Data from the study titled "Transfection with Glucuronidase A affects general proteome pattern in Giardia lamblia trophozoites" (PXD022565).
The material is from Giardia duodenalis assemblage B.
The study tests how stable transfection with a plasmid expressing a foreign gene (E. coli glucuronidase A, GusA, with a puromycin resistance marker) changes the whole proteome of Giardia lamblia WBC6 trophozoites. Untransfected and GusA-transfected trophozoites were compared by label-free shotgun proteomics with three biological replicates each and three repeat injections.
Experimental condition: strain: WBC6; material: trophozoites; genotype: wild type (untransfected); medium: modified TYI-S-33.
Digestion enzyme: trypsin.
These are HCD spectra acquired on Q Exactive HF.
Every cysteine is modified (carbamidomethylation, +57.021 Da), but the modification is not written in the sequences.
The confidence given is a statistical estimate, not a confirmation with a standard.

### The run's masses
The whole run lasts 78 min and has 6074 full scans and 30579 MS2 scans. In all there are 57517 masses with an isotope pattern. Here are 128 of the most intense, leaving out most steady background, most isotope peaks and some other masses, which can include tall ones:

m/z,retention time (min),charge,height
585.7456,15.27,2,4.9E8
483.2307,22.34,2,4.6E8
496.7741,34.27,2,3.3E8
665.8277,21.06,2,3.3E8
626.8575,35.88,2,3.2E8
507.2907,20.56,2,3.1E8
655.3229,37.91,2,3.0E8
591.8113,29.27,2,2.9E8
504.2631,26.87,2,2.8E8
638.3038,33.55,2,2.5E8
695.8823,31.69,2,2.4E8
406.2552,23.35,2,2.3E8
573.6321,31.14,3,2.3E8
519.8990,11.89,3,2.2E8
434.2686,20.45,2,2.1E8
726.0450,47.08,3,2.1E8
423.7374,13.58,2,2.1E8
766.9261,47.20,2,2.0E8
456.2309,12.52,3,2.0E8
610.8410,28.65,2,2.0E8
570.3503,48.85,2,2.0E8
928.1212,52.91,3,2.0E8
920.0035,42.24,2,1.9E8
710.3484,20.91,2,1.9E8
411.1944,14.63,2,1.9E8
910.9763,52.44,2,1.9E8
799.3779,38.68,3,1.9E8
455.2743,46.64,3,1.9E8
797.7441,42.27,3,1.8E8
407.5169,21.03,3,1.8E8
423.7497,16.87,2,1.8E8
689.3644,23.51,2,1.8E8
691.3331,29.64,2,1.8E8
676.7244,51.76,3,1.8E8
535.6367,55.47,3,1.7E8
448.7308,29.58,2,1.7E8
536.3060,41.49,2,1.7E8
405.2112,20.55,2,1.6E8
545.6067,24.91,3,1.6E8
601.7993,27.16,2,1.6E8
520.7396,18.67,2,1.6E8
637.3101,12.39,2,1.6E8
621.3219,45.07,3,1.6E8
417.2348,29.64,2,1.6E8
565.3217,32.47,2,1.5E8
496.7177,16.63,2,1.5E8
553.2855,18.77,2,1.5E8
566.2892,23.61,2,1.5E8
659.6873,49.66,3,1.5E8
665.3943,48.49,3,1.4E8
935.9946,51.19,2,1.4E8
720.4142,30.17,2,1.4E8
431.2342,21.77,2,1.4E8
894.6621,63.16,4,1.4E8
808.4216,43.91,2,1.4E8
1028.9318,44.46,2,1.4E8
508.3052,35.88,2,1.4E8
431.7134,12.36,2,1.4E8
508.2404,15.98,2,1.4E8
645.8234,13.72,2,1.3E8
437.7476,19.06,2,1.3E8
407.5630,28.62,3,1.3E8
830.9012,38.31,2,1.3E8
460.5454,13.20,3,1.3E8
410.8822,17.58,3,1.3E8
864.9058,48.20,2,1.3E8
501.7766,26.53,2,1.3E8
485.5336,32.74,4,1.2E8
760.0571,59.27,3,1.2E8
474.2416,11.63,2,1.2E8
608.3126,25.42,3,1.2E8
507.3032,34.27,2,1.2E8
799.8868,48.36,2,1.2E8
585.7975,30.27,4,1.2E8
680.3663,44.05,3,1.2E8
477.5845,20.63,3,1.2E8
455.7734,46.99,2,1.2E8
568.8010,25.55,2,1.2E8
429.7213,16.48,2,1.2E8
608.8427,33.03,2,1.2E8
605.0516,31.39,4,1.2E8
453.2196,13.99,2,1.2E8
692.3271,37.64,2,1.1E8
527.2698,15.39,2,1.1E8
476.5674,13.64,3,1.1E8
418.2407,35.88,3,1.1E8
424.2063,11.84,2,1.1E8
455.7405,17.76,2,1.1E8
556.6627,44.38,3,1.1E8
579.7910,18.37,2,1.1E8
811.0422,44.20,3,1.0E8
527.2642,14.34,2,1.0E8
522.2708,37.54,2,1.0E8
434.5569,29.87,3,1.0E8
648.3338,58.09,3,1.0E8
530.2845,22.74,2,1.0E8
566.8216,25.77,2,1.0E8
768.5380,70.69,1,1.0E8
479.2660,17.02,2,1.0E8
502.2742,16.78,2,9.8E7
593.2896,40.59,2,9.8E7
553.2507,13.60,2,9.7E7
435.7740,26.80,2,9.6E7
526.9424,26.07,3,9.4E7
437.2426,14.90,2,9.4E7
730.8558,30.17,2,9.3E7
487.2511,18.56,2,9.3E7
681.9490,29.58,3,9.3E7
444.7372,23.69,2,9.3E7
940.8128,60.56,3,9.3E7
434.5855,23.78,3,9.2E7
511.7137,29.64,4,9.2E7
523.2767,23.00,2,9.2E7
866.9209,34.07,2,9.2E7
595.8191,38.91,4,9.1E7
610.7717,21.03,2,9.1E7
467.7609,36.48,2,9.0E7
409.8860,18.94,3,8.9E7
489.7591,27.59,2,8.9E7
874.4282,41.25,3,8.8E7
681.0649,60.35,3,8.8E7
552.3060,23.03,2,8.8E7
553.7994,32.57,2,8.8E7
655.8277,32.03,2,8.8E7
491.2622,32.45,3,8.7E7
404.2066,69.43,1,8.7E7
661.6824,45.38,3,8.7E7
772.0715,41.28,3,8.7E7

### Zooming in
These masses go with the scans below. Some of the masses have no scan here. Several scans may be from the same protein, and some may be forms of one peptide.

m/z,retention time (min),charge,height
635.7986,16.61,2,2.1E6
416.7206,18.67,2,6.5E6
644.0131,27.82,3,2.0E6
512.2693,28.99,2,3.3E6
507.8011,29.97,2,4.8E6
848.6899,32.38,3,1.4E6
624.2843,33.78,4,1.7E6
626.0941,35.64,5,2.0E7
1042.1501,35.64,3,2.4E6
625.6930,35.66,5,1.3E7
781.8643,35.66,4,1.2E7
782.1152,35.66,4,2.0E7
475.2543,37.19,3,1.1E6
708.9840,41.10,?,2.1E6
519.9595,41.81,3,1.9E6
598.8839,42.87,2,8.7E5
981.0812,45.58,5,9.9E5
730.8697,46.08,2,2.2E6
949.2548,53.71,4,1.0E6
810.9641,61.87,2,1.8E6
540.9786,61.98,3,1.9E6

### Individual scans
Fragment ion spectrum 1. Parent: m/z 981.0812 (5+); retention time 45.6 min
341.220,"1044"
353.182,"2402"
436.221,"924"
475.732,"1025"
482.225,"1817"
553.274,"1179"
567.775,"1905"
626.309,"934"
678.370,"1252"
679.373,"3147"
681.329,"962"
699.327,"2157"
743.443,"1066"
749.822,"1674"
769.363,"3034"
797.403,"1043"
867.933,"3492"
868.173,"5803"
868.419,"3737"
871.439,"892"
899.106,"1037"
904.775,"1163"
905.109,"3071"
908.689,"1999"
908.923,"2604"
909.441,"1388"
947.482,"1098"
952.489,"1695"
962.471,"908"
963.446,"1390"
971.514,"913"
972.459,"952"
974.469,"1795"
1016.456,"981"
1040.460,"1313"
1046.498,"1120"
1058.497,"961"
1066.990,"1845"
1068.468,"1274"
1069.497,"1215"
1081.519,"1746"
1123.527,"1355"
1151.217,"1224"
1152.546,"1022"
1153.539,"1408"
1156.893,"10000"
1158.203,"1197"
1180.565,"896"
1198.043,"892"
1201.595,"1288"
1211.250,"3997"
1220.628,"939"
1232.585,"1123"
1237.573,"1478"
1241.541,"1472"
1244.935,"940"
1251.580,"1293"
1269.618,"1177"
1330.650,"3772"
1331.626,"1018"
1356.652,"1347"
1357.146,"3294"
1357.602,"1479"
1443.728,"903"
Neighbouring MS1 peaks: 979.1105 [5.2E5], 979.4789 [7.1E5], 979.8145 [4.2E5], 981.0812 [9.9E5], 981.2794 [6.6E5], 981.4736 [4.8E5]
Rank 1: unidentified

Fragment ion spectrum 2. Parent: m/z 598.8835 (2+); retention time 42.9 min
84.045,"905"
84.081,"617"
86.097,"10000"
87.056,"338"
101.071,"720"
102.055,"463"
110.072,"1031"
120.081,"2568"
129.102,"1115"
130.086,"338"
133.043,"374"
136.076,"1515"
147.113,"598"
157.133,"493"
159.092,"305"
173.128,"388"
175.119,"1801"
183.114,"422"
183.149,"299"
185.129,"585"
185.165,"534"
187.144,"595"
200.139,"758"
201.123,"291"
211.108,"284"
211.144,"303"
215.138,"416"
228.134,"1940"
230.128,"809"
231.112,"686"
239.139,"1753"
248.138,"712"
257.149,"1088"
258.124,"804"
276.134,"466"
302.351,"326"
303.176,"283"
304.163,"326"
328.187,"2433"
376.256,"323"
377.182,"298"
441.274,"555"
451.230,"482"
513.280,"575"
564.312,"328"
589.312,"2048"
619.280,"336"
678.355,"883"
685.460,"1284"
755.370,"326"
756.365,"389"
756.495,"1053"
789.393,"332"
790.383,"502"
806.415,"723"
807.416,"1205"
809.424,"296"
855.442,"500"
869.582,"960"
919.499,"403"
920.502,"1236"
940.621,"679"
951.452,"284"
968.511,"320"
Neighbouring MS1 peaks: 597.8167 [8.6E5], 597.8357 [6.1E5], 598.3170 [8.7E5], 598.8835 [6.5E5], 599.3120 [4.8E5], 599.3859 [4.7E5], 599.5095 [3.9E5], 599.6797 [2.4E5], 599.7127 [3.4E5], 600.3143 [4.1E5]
Rank 1: [Acetyl]-TIALAPLVTKK (0.99)
Matched peaks: immonium K-NH3 84.081, immonium L/I 86.097, y1-H2O 129.102, y1-NH3 130.086, y1 147.113, b2-H2O 239.139, b2 257.149, b3 328.187, y3 376.256, b4 441.274, y6 685.460, y7 756.495, y8 869.582, y9 940.621

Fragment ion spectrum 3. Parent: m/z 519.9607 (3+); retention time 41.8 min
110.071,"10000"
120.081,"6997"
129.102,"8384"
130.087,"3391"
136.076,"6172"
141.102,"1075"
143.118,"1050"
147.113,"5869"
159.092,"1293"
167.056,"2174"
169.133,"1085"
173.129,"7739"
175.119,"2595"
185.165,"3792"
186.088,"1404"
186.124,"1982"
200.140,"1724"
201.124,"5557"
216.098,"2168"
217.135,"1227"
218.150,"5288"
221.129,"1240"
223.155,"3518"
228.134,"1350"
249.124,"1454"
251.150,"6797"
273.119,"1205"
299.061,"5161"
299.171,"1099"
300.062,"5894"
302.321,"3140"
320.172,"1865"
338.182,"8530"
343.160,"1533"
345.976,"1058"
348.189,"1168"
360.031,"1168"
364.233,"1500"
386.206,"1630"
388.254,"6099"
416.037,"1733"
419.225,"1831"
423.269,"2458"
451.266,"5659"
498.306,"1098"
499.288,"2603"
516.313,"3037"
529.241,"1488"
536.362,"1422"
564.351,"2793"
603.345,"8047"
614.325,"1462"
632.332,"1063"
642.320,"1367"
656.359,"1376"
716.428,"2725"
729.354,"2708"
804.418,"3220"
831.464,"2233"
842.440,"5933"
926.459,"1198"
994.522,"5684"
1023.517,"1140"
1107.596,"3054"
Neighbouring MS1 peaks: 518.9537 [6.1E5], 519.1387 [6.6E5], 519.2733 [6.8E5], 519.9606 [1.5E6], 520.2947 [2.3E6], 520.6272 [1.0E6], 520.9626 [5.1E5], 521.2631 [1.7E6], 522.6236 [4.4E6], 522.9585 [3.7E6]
Rank 1: ISLHIYDLSQGIAK (0.98)
Matched peaks: immonium H 110.071, y1-H2O 129.102, y1-NH3 130.087, immonium Y 136.076, y1 147.113, a2 173.129, int(QG) 186.088, y2-H2O 200.140, b2 201.124, int(SQ) 216.098, b4-H2O^2+ 217.135, y2 218.150, int(LH-CO) 223.155, int(LH) 251.150, int(SQG) 273.119, int(QGI) 299.171, int(SLH-H2O) 320.172, int(SLH) 338.182, int(LHI) 364.233, int(LSQG) 386.206, y4 388.254, a4 423.269, b4 451.266, y5-NH3 499.288, y5 516.313, int(HIYD) 529.241, b5 564.351, y6 603.345, b11^2+ 614.325, y7 716.428, y8 831.464, b7 842.440, y9 994.522, y10 1107.596

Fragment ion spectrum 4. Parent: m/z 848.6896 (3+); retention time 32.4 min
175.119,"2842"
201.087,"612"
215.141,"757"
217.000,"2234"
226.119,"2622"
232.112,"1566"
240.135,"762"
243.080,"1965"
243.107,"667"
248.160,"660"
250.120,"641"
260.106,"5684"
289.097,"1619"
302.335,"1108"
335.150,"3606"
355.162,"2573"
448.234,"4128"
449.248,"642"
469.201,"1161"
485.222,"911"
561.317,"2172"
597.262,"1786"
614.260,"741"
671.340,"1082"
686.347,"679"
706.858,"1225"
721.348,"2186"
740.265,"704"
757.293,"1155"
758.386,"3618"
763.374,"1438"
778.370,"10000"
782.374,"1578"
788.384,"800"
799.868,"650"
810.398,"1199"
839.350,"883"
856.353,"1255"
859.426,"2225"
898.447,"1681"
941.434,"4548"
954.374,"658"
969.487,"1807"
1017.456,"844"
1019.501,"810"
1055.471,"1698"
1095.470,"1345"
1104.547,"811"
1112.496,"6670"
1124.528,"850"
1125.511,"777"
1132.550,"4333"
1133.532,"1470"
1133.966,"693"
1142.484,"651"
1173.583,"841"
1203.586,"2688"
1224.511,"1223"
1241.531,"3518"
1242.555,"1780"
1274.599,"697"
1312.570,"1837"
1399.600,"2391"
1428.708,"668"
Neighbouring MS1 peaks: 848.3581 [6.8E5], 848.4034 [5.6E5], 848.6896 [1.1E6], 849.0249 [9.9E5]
Rank 1: VCPQENQCQSAEGNYGCILCR with an M+1 precursor (0.99)
Matched peaks: y1 175.119, int(AE) 201.087, int(PQ) 226.119, a2 232.112, int(NQ) 243.107, b2 260.106, int(QC) 289.097, y2 335.150, int(PQE) 355.162, y3 448.234, int(PQEN) 469.201, b4 485.222, y4 561.317, int(PQENQ) 597.262, b5 614.260, y5 721.348, int(PQENQC) 757.293, y6 778.370, y7 941.434, y8 1055.471, y9-NH3 1095.470, y9 1112.496, y19-NH3^2+ 1133.966, y19^2+ 1142.484, y10-NH3 1224.511, y10 1241.531, y11 1312.570, y12 1399.600

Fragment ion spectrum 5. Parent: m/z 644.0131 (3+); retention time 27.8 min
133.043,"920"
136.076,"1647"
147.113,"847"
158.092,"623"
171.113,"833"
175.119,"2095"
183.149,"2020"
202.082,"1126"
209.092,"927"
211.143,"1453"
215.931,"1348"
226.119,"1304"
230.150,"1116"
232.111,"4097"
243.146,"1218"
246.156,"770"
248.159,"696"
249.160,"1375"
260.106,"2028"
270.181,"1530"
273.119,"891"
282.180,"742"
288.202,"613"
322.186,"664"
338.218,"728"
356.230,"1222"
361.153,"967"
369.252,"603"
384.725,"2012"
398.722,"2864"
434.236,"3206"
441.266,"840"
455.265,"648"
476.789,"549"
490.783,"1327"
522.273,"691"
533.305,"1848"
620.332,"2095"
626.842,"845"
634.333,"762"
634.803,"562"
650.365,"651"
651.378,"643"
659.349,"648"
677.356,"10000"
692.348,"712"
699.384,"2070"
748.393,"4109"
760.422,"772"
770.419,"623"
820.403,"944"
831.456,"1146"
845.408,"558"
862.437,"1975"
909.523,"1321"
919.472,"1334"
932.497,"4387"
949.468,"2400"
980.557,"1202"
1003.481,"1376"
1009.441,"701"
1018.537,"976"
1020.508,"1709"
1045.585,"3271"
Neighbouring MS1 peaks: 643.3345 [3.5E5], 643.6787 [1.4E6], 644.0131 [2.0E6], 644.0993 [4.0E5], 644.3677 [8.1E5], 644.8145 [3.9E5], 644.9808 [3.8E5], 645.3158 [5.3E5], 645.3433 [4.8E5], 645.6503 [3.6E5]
Rank 1: CVTKPLPIASNAGSVSTAR with an M+1 precursor (0.99)
Matched peaks: a1 133.043, y1-NH3 158.092, y1 175.119, int(PL-CO) 183.149, int(SN) 202.082, int(PL) 211.143, int(TK) 230.150, a2 232.111, y2 246.156, b2 260.106, int(ASN) 273.119, int(PIA) 282.180, b3 361.153, b7^2+ 398.722, y4 434.236, b8^2+ 455.265, b9^2+ 490.783, y5 533.305, y6 620.332, b12^2+ 626.842, y7-H2O 659.349, y7 677.356, b6 699.384, y8 748.393, y9-NH3 845.408, y9 862.437, b8 909.523, y10 949.468, b9 980.557, y11-NH3 1003.481, y11 1020.508

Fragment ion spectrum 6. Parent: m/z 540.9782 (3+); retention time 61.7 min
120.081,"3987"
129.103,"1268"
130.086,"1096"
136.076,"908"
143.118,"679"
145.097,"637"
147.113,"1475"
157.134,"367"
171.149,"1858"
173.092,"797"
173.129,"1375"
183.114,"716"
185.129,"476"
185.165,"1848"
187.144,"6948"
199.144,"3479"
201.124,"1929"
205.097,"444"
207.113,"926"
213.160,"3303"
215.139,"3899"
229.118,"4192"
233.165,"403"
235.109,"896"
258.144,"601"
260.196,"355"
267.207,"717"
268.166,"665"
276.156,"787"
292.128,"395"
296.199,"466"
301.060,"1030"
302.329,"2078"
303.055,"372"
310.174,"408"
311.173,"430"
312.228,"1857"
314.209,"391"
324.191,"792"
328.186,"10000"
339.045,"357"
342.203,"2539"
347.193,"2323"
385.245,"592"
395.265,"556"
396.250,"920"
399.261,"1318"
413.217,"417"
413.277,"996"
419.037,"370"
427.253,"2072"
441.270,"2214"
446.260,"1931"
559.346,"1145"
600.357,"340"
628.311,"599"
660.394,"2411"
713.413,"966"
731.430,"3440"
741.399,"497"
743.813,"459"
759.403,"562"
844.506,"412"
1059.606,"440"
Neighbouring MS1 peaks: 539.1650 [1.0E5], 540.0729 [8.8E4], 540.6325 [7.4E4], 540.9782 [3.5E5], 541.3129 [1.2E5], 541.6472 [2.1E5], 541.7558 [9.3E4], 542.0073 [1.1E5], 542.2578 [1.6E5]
Rank 1: TLLSFGASIATLVAEK (0.99)
Matched peaks: immonium F 120.081, y1-H2O 129.103, y1-NH3 130.086, y1 147.113, a2 187.144, b2 215.139, y2-H2O 258.144, y2 276.156, int(SFG) 292.128, int(LLS-H2O) 296.199, int(LLS) 314.209, y3 347.193, int(ATLV) 385.245, int(IATL) 399.261, y4 446.260, y5 559.346, y6 660.394, y7 731.430, b8-H2O 759.403, y11 1059.606

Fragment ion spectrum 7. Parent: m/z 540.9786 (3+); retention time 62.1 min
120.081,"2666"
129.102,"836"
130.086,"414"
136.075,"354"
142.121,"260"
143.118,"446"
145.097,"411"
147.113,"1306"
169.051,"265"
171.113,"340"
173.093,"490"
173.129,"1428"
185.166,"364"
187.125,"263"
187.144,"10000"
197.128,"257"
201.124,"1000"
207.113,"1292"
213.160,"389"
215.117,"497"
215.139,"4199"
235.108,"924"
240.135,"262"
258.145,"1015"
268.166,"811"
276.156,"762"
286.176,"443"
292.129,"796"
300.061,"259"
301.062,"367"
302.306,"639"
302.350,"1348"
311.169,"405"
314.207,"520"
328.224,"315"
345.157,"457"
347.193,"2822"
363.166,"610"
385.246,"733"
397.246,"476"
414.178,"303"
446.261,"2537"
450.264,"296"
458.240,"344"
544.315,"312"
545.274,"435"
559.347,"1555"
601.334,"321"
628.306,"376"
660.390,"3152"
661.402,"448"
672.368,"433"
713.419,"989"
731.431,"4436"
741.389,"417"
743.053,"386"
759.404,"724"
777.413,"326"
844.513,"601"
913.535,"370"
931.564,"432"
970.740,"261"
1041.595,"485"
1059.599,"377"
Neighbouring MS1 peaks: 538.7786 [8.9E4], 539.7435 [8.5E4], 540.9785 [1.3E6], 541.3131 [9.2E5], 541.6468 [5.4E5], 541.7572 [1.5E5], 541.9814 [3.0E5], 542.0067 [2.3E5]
Same precursor as scan 6 and at about the same time. Recurring here: that scan's y1, y2, y3, y4, y5, y6, y7 and y11.
Rank 1: TLLSFGASIATLVAEK (0.99)
Matched peaks: immonium F 120.081, y1-H2O 129.102, y1-NH3 130.086, int(VA-CO) 143.118, int(AT-CO) 145.097, y1 147.113, int(VA) 171.113, int(AT) 173.093, int(LS-CO) 173.129, int(LV-CO) 185.166, a2 187.144, b2-H2O 197.128, int(LS) 201.124, int(SF-CO) 207.113, int(LV) 213.160, y4-NH3^2+ 215.117, b2 215.139, int(SF) 235.108, y2-H2O 258.145, int(IAT-H2O) 268.166, y2 276.156, int(IAT) 286.176, int(SFG) 292.129, int(LLS) 314.207, b3 328.224, y3 347.193, int(SFGA) 363.166, int(ATLV) 385.246, b4-H2O 397.246, y4 446.261, b5-H2O 544.315, y5 559.347, b6-H2O 601.334, y6 660.390, b7-H2O 672.368, y7-H2O 713.419, y7 731.431, b8-H2O 759.404, b8 777.413, y8 844.513, y9-H2O 913.535, y11-H2O 1041.595, y11 1059.599

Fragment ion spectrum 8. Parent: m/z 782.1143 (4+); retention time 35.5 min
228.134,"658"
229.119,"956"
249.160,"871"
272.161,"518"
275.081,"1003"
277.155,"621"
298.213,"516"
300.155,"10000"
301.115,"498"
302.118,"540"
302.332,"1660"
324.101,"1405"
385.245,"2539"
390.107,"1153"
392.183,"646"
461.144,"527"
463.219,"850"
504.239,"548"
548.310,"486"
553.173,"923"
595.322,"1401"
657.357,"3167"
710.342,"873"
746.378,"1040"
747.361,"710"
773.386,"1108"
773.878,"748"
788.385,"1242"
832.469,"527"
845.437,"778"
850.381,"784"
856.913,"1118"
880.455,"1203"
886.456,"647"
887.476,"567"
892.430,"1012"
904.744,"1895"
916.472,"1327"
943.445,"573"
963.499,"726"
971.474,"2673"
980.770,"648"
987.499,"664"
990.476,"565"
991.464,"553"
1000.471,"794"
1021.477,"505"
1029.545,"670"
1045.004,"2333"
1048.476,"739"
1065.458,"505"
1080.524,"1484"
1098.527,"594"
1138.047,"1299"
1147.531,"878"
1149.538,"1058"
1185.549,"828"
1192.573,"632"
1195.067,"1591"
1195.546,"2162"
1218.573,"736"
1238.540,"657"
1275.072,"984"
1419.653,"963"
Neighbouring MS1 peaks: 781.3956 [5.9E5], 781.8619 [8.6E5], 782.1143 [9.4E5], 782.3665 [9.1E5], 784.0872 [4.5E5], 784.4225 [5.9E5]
Rank 1: LADIYCNDAFGTAHRPHSSMVGEGYSIR with an M+1 precursor (0.98)
Matched peaks: int(DI) 229.119, int(IY-CO) 249.160, a3 272.161, int(CN) 275.081, int(IY) 277.155, b3 300.155, int(NDA) 301.115, int(YC) 324.101, int(CND) 390.107, int(DIY) 392.183, int(CNDA) 461.144, int(ADIY) 463.219, int(YCND) 553.173, y5 595.322, y13^2+ 710.342, y14^2+ 788.385, b7 850.381, y15^2+ 856.913, y8 880.455, y16^2+ 892.430, y24^3+ 904.744, y18^2+ 971.474, y26^3+ 980.770, y19^2+ 1045.004, b19-H2O^2+ 1048.476, y20^2+ 1080.524, y10 1098.527, y21^2+ 1138.047, y11 1185.549, y22^2+ 1195.067, y23^2+ 1275.072, y13 1419.653

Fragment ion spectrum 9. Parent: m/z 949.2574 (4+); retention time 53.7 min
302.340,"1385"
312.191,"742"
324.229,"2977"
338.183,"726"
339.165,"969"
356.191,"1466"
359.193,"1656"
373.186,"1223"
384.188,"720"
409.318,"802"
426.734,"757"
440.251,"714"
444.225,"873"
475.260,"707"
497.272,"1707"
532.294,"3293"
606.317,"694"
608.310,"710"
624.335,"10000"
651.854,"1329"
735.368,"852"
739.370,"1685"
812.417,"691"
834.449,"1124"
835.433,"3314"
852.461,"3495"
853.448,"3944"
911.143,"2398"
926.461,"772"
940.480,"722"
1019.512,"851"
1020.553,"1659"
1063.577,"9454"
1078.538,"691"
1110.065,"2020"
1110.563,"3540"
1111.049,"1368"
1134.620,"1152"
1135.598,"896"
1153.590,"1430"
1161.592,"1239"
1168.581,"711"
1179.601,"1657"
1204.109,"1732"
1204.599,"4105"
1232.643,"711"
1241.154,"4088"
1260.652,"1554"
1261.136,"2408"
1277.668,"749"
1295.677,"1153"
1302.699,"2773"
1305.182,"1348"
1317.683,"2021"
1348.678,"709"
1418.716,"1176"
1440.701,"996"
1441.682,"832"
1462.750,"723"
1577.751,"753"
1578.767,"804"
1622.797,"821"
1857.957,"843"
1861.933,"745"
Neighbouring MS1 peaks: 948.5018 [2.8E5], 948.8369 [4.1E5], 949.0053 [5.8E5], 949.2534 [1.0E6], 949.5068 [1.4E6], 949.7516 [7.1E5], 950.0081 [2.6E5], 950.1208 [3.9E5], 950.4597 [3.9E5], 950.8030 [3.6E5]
Rank 1: QVQPATNLLAFGAPVTDLLSHGSATPAAPITQPPAPDK with an M+2 precursor (0.90)
Matched peaks: int(PIT) 312.191, b3-H2O 338.183, b3-NH3 339.165, b3 356.191, y3 359.193, int(FGAP) 373.186, int(PATN) 384.188, int(PITQ) 440.251, y9-NH3^2+ 475.260, int(PATNL) 497.272, y10^2+ 532.294, y6-H2O 606.317, b6-NH3 608.310, y6 624.335, y13^2+ 651.854, y7-NH3 735.368, b7 739.370, b8-H2O 834.449, b8-NH3 835.433, b8 852.461, y8 853.448, y10 1063.577, y11 1134.620, y25-NH3^2+ 1232.643, y25^2+ 1241.154, y13 1302.699, y27^2+ 1305.182

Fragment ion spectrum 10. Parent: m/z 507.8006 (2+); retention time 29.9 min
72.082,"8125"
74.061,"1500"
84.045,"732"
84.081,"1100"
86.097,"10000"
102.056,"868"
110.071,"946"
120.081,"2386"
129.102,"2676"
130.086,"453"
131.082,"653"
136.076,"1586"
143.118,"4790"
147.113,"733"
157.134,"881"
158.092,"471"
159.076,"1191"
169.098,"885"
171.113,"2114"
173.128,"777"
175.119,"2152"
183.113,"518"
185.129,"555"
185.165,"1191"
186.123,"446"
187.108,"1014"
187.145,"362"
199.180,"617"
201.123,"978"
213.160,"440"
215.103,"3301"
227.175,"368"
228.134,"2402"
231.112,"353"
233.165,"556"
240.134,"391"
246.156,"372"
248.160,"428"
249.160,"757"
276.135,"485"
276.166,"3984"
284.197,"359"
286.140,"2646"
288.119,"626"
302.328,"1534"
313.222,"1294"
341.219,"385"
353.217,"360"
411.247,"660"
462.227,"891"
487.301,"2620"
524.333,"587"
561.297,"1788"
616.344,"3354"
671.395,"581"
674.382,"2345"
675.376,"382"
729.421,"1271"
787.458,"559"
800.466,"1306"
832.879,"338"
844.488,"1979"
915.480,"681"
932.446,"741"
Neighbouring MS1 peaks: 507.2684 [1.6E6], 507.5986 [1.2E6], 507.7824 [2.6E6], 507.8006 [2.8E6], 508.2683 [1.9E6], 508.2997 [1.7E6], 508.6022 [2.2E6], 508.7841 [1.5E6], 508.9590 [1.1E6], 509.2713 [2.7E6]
Rank 1: AVGILVADTR (0.99)
Matched peaks: immonium V 72.082, immonium T 74.061, immonium L/I 86.097, a2 143.118, y1-NH3 158.092, b2 171.113, y1 175.119, int(LV-CO) 185.165, int(IL-CO) 199.180, int(LV) 213.160, int(IL) 227.175, b3 228.134, y2 276.166, int(GIL) 284.197, int(ADT) 288.119, a4 313.222, b4 341.219, y4 462.227, y5 561.297, y6 674.382, y7 787.458, y8 844.488
Probably co-isolated: VDALEGALAR (2+, m/z 507.78): b2 215.103, y2 246.156, b3 286.140, y5 487.301, y6 616.344, y7 729.421, y8 800.466

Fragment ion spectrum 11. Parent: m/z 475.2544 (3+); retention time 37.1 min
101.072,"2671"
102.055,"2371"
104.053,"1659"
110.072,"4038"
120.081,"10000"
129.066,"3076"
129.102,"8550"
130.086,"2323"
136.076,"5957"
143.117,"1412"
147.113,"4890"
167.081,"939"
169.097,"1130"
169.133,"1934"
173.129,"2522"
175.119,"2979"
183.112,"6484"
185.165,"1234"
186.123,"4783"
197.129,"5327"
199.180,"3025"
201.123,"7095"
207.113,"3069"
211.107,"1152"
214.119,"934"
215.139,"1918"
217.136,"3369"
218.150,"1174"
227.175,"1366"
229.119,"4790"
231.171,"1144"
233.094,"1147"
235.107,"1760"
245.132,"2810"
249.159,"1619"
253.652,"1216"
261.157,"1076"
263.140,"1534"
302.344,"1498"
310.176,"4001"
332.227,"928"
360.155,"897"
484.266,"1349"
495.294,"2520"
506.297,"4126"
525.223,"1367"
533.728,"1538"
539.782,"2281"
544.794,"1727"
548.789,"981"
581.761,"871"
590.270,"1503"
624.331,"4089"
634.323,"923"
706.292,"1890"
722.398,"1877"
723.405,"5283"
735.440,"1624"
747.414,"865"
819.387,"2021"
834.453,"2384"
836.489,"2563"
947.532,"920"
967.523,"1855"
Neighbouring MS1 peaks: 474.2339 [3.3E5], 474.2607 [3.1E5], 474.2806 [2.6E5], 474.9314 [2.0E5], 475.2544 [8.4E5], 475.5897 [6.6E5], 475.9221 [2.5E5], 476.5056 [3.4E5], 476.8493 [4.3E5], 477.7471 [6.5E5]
Rank 1: EVVEMLVEYGKK (0.99)
Matched peaks: a1 102.055, immonium M 104.053, y1-H2O 129.102, y1-NH3 130.086, immonium Y 136.076, y1 147.113, a2 201.123, b2-H2O 211.107, b2 229.119, b3-H2O 310.176, y3 332.227, y8^2+ 484.266, y4 495.294, y9-H2O^2+ 539.782, y9^2+ 548.789, y5 624.331, y6 723.405, y7 836.489, y8 967.523

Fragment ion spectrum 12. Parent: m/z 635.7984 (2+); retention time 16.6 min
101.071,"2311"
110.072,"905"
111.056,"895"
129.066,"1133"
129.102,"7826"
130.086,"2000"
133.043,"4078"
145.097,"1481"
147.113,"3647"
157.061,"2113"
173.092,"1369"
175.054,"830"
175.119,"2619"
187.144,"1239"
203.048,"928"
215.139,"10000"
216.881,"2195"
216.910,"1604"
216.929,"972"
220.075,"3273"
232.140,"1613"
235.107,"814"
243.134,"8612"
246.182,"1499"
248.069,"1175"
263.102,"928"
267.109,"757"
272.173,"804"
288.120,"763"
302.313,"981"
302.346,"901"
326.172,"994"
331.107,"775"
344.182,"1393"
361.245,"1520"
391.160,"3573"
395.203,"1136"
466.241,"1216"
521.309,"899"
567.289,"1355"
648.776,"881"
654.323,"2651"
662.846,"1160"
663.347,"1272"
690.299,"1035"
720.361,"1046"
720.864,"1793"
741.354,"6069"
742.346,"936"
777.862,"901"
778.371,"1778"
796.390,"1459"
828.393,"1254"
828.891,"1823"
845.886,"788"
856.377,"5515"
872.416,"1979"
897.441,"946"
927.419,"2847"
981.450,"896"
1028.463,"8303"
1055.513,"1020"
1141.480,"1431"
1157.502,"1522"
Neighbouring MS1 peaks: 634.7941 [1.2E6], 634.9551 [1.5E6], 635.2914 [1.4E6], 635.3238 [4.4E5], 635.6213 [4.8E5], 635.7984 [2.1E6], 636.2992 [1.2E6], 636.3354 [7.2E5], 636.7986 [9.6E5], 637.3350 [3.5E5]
Rank 1: IETADSSTAYGR (0.99)
Matched peaks: int(TA-CO) 145.097, int(TA) 173.092, y1 175.119, a2 215.139, y2 232.140, int(AY) 235.107, b2 243.134, int(TAD) 288.120, b3-H2O 326.172, b3 344.182, y3 395.203, y4 466.241, y5 567.289, y6 654.323, y7 741.354, y8 856.377, y9 927.419, y10 1028.463, y11 1157.502

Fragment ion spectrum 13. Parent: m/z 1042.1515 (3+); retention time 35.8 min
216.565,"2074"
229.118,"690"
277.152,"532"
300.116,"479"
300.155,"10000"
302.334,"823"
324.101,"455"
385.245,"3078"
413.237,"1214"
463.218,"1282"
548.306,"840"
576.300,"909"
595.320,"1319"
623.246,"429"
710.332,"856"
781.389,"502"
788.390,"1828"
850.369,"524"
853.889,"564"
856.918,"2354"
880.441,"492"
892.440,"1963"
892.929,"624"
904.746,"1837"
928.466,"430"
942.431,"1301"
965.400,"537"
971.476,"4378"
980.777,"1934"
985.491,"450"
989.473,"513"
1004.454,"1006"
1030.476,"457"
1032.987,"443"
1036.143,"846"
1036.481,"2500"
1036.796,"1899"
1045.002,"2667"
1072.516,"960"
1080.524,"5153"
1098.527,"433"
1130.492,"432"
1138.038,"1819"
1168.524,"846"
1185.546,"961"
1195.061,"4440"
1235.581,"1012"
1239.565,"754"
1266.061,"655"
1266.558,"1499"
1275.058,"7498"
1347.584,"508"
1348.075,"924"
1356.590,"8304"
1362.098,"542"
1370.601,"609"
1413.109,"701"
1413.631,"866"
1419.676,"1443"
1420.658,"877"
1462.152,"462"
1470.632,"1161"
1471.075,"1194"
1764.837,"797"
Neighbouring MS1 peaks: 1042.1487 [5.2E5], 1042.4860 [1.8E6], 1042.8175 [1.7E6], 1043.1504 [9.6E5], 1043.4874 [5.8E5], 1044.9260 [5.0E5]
Rank 1: LADIYCNDAFGTAHRPHSSMVGEGYSIR (0.99)
Matched peaks: int(DI) 229.118, int(IY) 277.152, b3 300.155, int(YC) 324.101, a4 385.245, b4 413.237, int(ADIY) 463.218, a5 548.306, b5 576.300, y5 595.320, y13^2+ 710.332, y7 781.389, y14^2+ 788.390, b7 850.369, y15^2+ 856.918, y8 880.441, y16^2+ 892.440, b16-H2O^2+ 892.929, y25^3+ 942.431, b8 965.400, y18^2+ 971.476, y26^3+ 980.777, y27^3+ 1004.454, prec-H2O^3+ 1036.143, prec-NH3^3+ 1036.481, y19^2+ 1045.002, y20^2+ 1080.524, y10 1098.527, y21^2+ 1138.038, y11-NH3 1168.524, y11 1185.546, y22^2+ 1195.061, y23-H2O^2+ 1266.061, y23-NH3^2+ 1266.558, y23^2+ 1275.058, y24-H2O^2+ 1347.584, y24-NH3^2+ 1348.075, y24^2+ 1356.590, y13 1419.676, y26-NH3^2+ 1462.152, y26^2+ 1470.632

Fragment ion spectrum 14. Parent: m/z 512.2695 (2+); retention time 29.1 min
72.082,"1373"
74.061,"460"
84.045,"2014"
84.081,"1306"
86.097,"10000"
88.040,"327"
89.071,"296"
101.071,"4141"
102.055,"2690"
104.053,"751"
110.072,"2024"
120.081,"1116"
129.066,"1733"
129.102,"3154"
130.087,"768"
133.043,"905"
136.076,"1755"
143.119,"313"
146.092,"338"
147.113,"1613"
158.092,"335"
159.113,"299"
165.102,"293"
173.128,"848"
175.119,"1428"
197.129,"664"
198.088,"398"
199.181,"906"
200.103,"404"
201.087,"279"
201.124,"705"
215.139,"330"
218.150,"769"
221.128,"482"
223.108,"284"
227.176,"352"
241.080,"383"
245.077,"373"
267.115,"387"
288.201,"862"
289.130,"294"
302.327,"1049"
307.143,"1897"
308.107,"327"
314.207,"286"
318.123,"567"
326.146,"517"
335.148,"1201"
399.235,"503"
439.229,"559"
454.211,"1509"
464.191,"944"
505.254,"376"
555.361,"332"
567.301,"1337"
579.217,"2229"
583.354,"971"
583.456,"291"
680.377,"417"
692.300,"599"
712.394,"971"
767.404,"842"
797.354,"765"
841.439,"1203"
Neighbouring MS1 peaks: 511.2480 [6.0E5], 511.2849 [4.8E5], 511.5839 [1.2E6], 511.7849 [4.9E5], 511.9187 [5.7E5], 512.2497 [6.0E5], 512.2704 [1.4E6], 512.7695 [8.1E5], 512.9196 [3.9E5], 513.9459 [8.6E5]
Rank 1: GAQSIIFCK (0.99)
Matched peaks: immonium Q-NH3 84.045, immonium K-NH3 84.081, immonium L/I 86.097, a2 101.071, immonium F 120.081, b2 129.066, y1-H2O 129.102, y1-NH3 130.087, immonium C(cam) 133.043, y1 147.113, y2-H2O 289.130, y2 307.143, int(SII) 314.207, b4-H2O 326.146, b5-H2O 439.229, y3 454.211, y4 567.301, y5 680.377, y6 767.404

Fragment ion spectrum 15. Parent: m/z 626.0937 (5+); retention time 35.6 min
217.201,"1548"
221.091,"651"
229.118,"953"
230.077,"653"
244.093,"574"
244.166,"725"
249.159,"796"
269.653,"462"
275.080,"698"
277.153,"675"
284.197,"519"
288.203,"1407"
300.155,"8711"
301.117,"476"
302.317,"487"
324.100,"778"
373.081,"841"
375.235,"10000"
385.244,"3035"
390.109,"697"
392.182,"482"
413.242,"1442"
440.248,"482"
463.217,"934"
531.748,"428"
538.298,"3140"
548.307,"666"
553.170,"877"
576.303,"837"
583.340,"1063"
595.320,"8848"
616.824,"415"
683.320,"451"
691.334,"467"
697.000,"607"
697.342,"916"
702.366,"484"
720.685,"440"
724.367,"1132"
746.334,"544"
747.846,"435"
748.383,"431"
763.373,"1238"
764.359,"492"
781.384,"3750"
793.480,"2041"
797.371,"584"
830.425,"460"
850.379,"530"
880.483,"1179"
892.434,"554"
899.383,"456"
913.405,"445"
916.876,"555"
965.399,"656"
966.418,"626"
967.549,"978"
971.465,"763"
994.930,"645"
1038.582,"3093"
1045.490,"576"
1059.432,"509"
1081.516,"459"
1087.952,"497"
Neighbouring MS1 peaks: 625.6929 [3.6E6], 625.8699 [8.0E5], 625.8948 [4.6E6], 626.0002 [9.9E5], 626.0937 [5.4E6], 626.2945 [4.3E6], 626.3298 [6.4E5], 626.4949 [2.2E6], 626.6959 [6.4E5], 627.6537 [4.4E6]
Rank 1: LADIYCNDAFGTAHRPHSSMVGEGYSIR with an M+2 precursor (0.98)
Matched peaks: int(GY) 221.091, int(DI) 229.118, int(ND) 230.077, int(GEG) 244.093, int(IY-CO) 249.159, y4^2+ 269.653, int(CN) 275.080, int(IY) 277.153, y2 288.203, b3 300.155, int(YC) 324.100, y3 375.235, a4 385.244, int(CND) 390.109, int(DIY) 392.182, b4 413.242, int(ADIY) 463.217, y4 538.298, a5 548.307, int(YCND) 553.170, b5 576.303, y5 595.320, y19^3+ 697.000, y20^3+ 720.685, y6 724.367, y7-H2O 763.373, y7-NH3 764.359, y7 781.384, b7 850.379, y16^2+ 892.434, b8 965.399, y18^2+ 971.465

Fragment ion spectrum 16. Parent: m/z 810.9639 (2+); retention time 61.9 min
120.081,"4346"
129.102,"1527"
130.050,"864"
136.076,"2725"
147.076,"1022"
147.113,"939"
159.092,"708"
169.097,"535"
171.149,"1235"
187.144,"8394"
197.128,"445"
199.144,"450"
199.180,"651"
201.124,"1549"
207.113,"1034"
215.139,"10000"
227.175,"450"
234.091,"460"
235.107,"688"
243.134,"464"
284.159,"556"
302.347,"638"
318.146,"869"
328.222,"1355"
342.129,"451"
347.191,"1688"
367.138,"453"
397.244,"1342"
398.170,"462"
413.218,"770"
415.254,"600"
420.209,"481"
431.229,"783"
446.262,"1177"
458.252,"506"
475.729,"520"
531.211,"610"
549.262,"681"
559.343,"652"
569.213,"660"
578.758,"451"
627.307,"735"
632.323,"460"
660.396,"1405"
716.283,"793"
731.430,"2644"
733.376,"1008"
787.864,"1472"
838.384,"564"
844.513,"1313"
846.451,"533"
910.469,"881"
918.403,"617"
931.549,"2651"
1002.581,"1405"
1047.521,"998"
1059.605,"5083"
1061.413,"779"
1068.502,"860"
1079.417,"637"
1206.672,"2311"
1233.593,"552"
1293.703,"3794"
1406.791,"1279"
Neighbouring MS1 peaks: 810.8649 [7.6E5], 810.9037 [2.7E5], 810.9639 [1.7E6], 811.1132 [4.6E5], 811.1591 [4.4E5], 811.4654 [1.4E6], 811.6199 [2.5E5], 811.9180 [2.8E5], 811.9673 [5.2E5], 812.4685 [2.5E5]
Same neutral mass as scan 6, in a different charge state and at about the same time. Recurring here: scan 6's b2, y1, y3, y4, y5, y6, y7 and y11.
Rank 1: TLLSFGASIATLVAEK (0.99)
Matched peaks: immonium F 120.081, y1-H2O 129.102, y1 147.113, a2 187.144, b2-H2O 197.128, int(LL-CO) 199.180, int(LS) 201.124, int(SF-CO) 207.113, b2 215.139, int(LL) 227.175, int(SF) 235.107, b3 328.222, y3 347.191, b4-H2O 397.244, b4 415.254, y4 446.262, y5 559.343, y6 660.396, y7 731.430, y8 844.513, y9 931.549, y10 1002.581, y11 1059.605, y12 1206.672, y13 1293.703, y14 1406.791

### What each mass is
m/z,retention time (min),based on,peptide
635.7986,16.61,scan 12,IETADSSTAYGR
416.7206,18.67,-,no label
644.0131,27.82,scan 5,CVTKPLPIASNAGSVSTAR with an M+1 precursor
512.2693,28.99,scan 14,GAQSIIFCK
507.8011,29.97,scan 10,AVGILVADTR
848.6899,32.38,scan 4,VCPQENQCQSAEGNYGCILCR with an M+1 precursor
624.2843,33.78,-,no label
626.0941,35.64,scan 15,LADIYCNDAFGTAHRPHSSMVGEGYSIR with an M+2 precursor
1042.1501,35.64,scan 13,LADIYCNDAFGTAHRPHSSMVGEGYSIR
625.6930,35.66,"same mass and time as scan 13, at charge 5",LADIYCNDAFGTAHRPHSSMVGEGYSIR
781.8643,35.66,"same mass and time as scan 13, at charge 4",LADIYCNDAFGTAHRPHSSMVGEGYSIR
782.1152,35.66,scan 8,LADIYCNDAFGTAHRPHSSMVGEGYSIR with an M+1 precursor
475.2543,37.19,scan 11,EVVEMLVEYGKK
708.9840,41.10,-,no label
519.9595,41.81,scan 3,ISLHIYDLSQGIAK
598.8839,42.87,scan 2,[Acetyl]-TIALAPLVTKK
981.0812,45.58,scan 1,no label
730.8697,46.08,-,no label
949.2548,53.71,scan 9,QVQPATNLLAFGAPVTDLLSHGSATPAAPITQPPAPDK with an M+2 precursor
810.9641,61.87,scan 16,TLLSFGASIATLVAEK
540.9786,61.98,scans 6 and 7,TLLSFGASIATLVAEK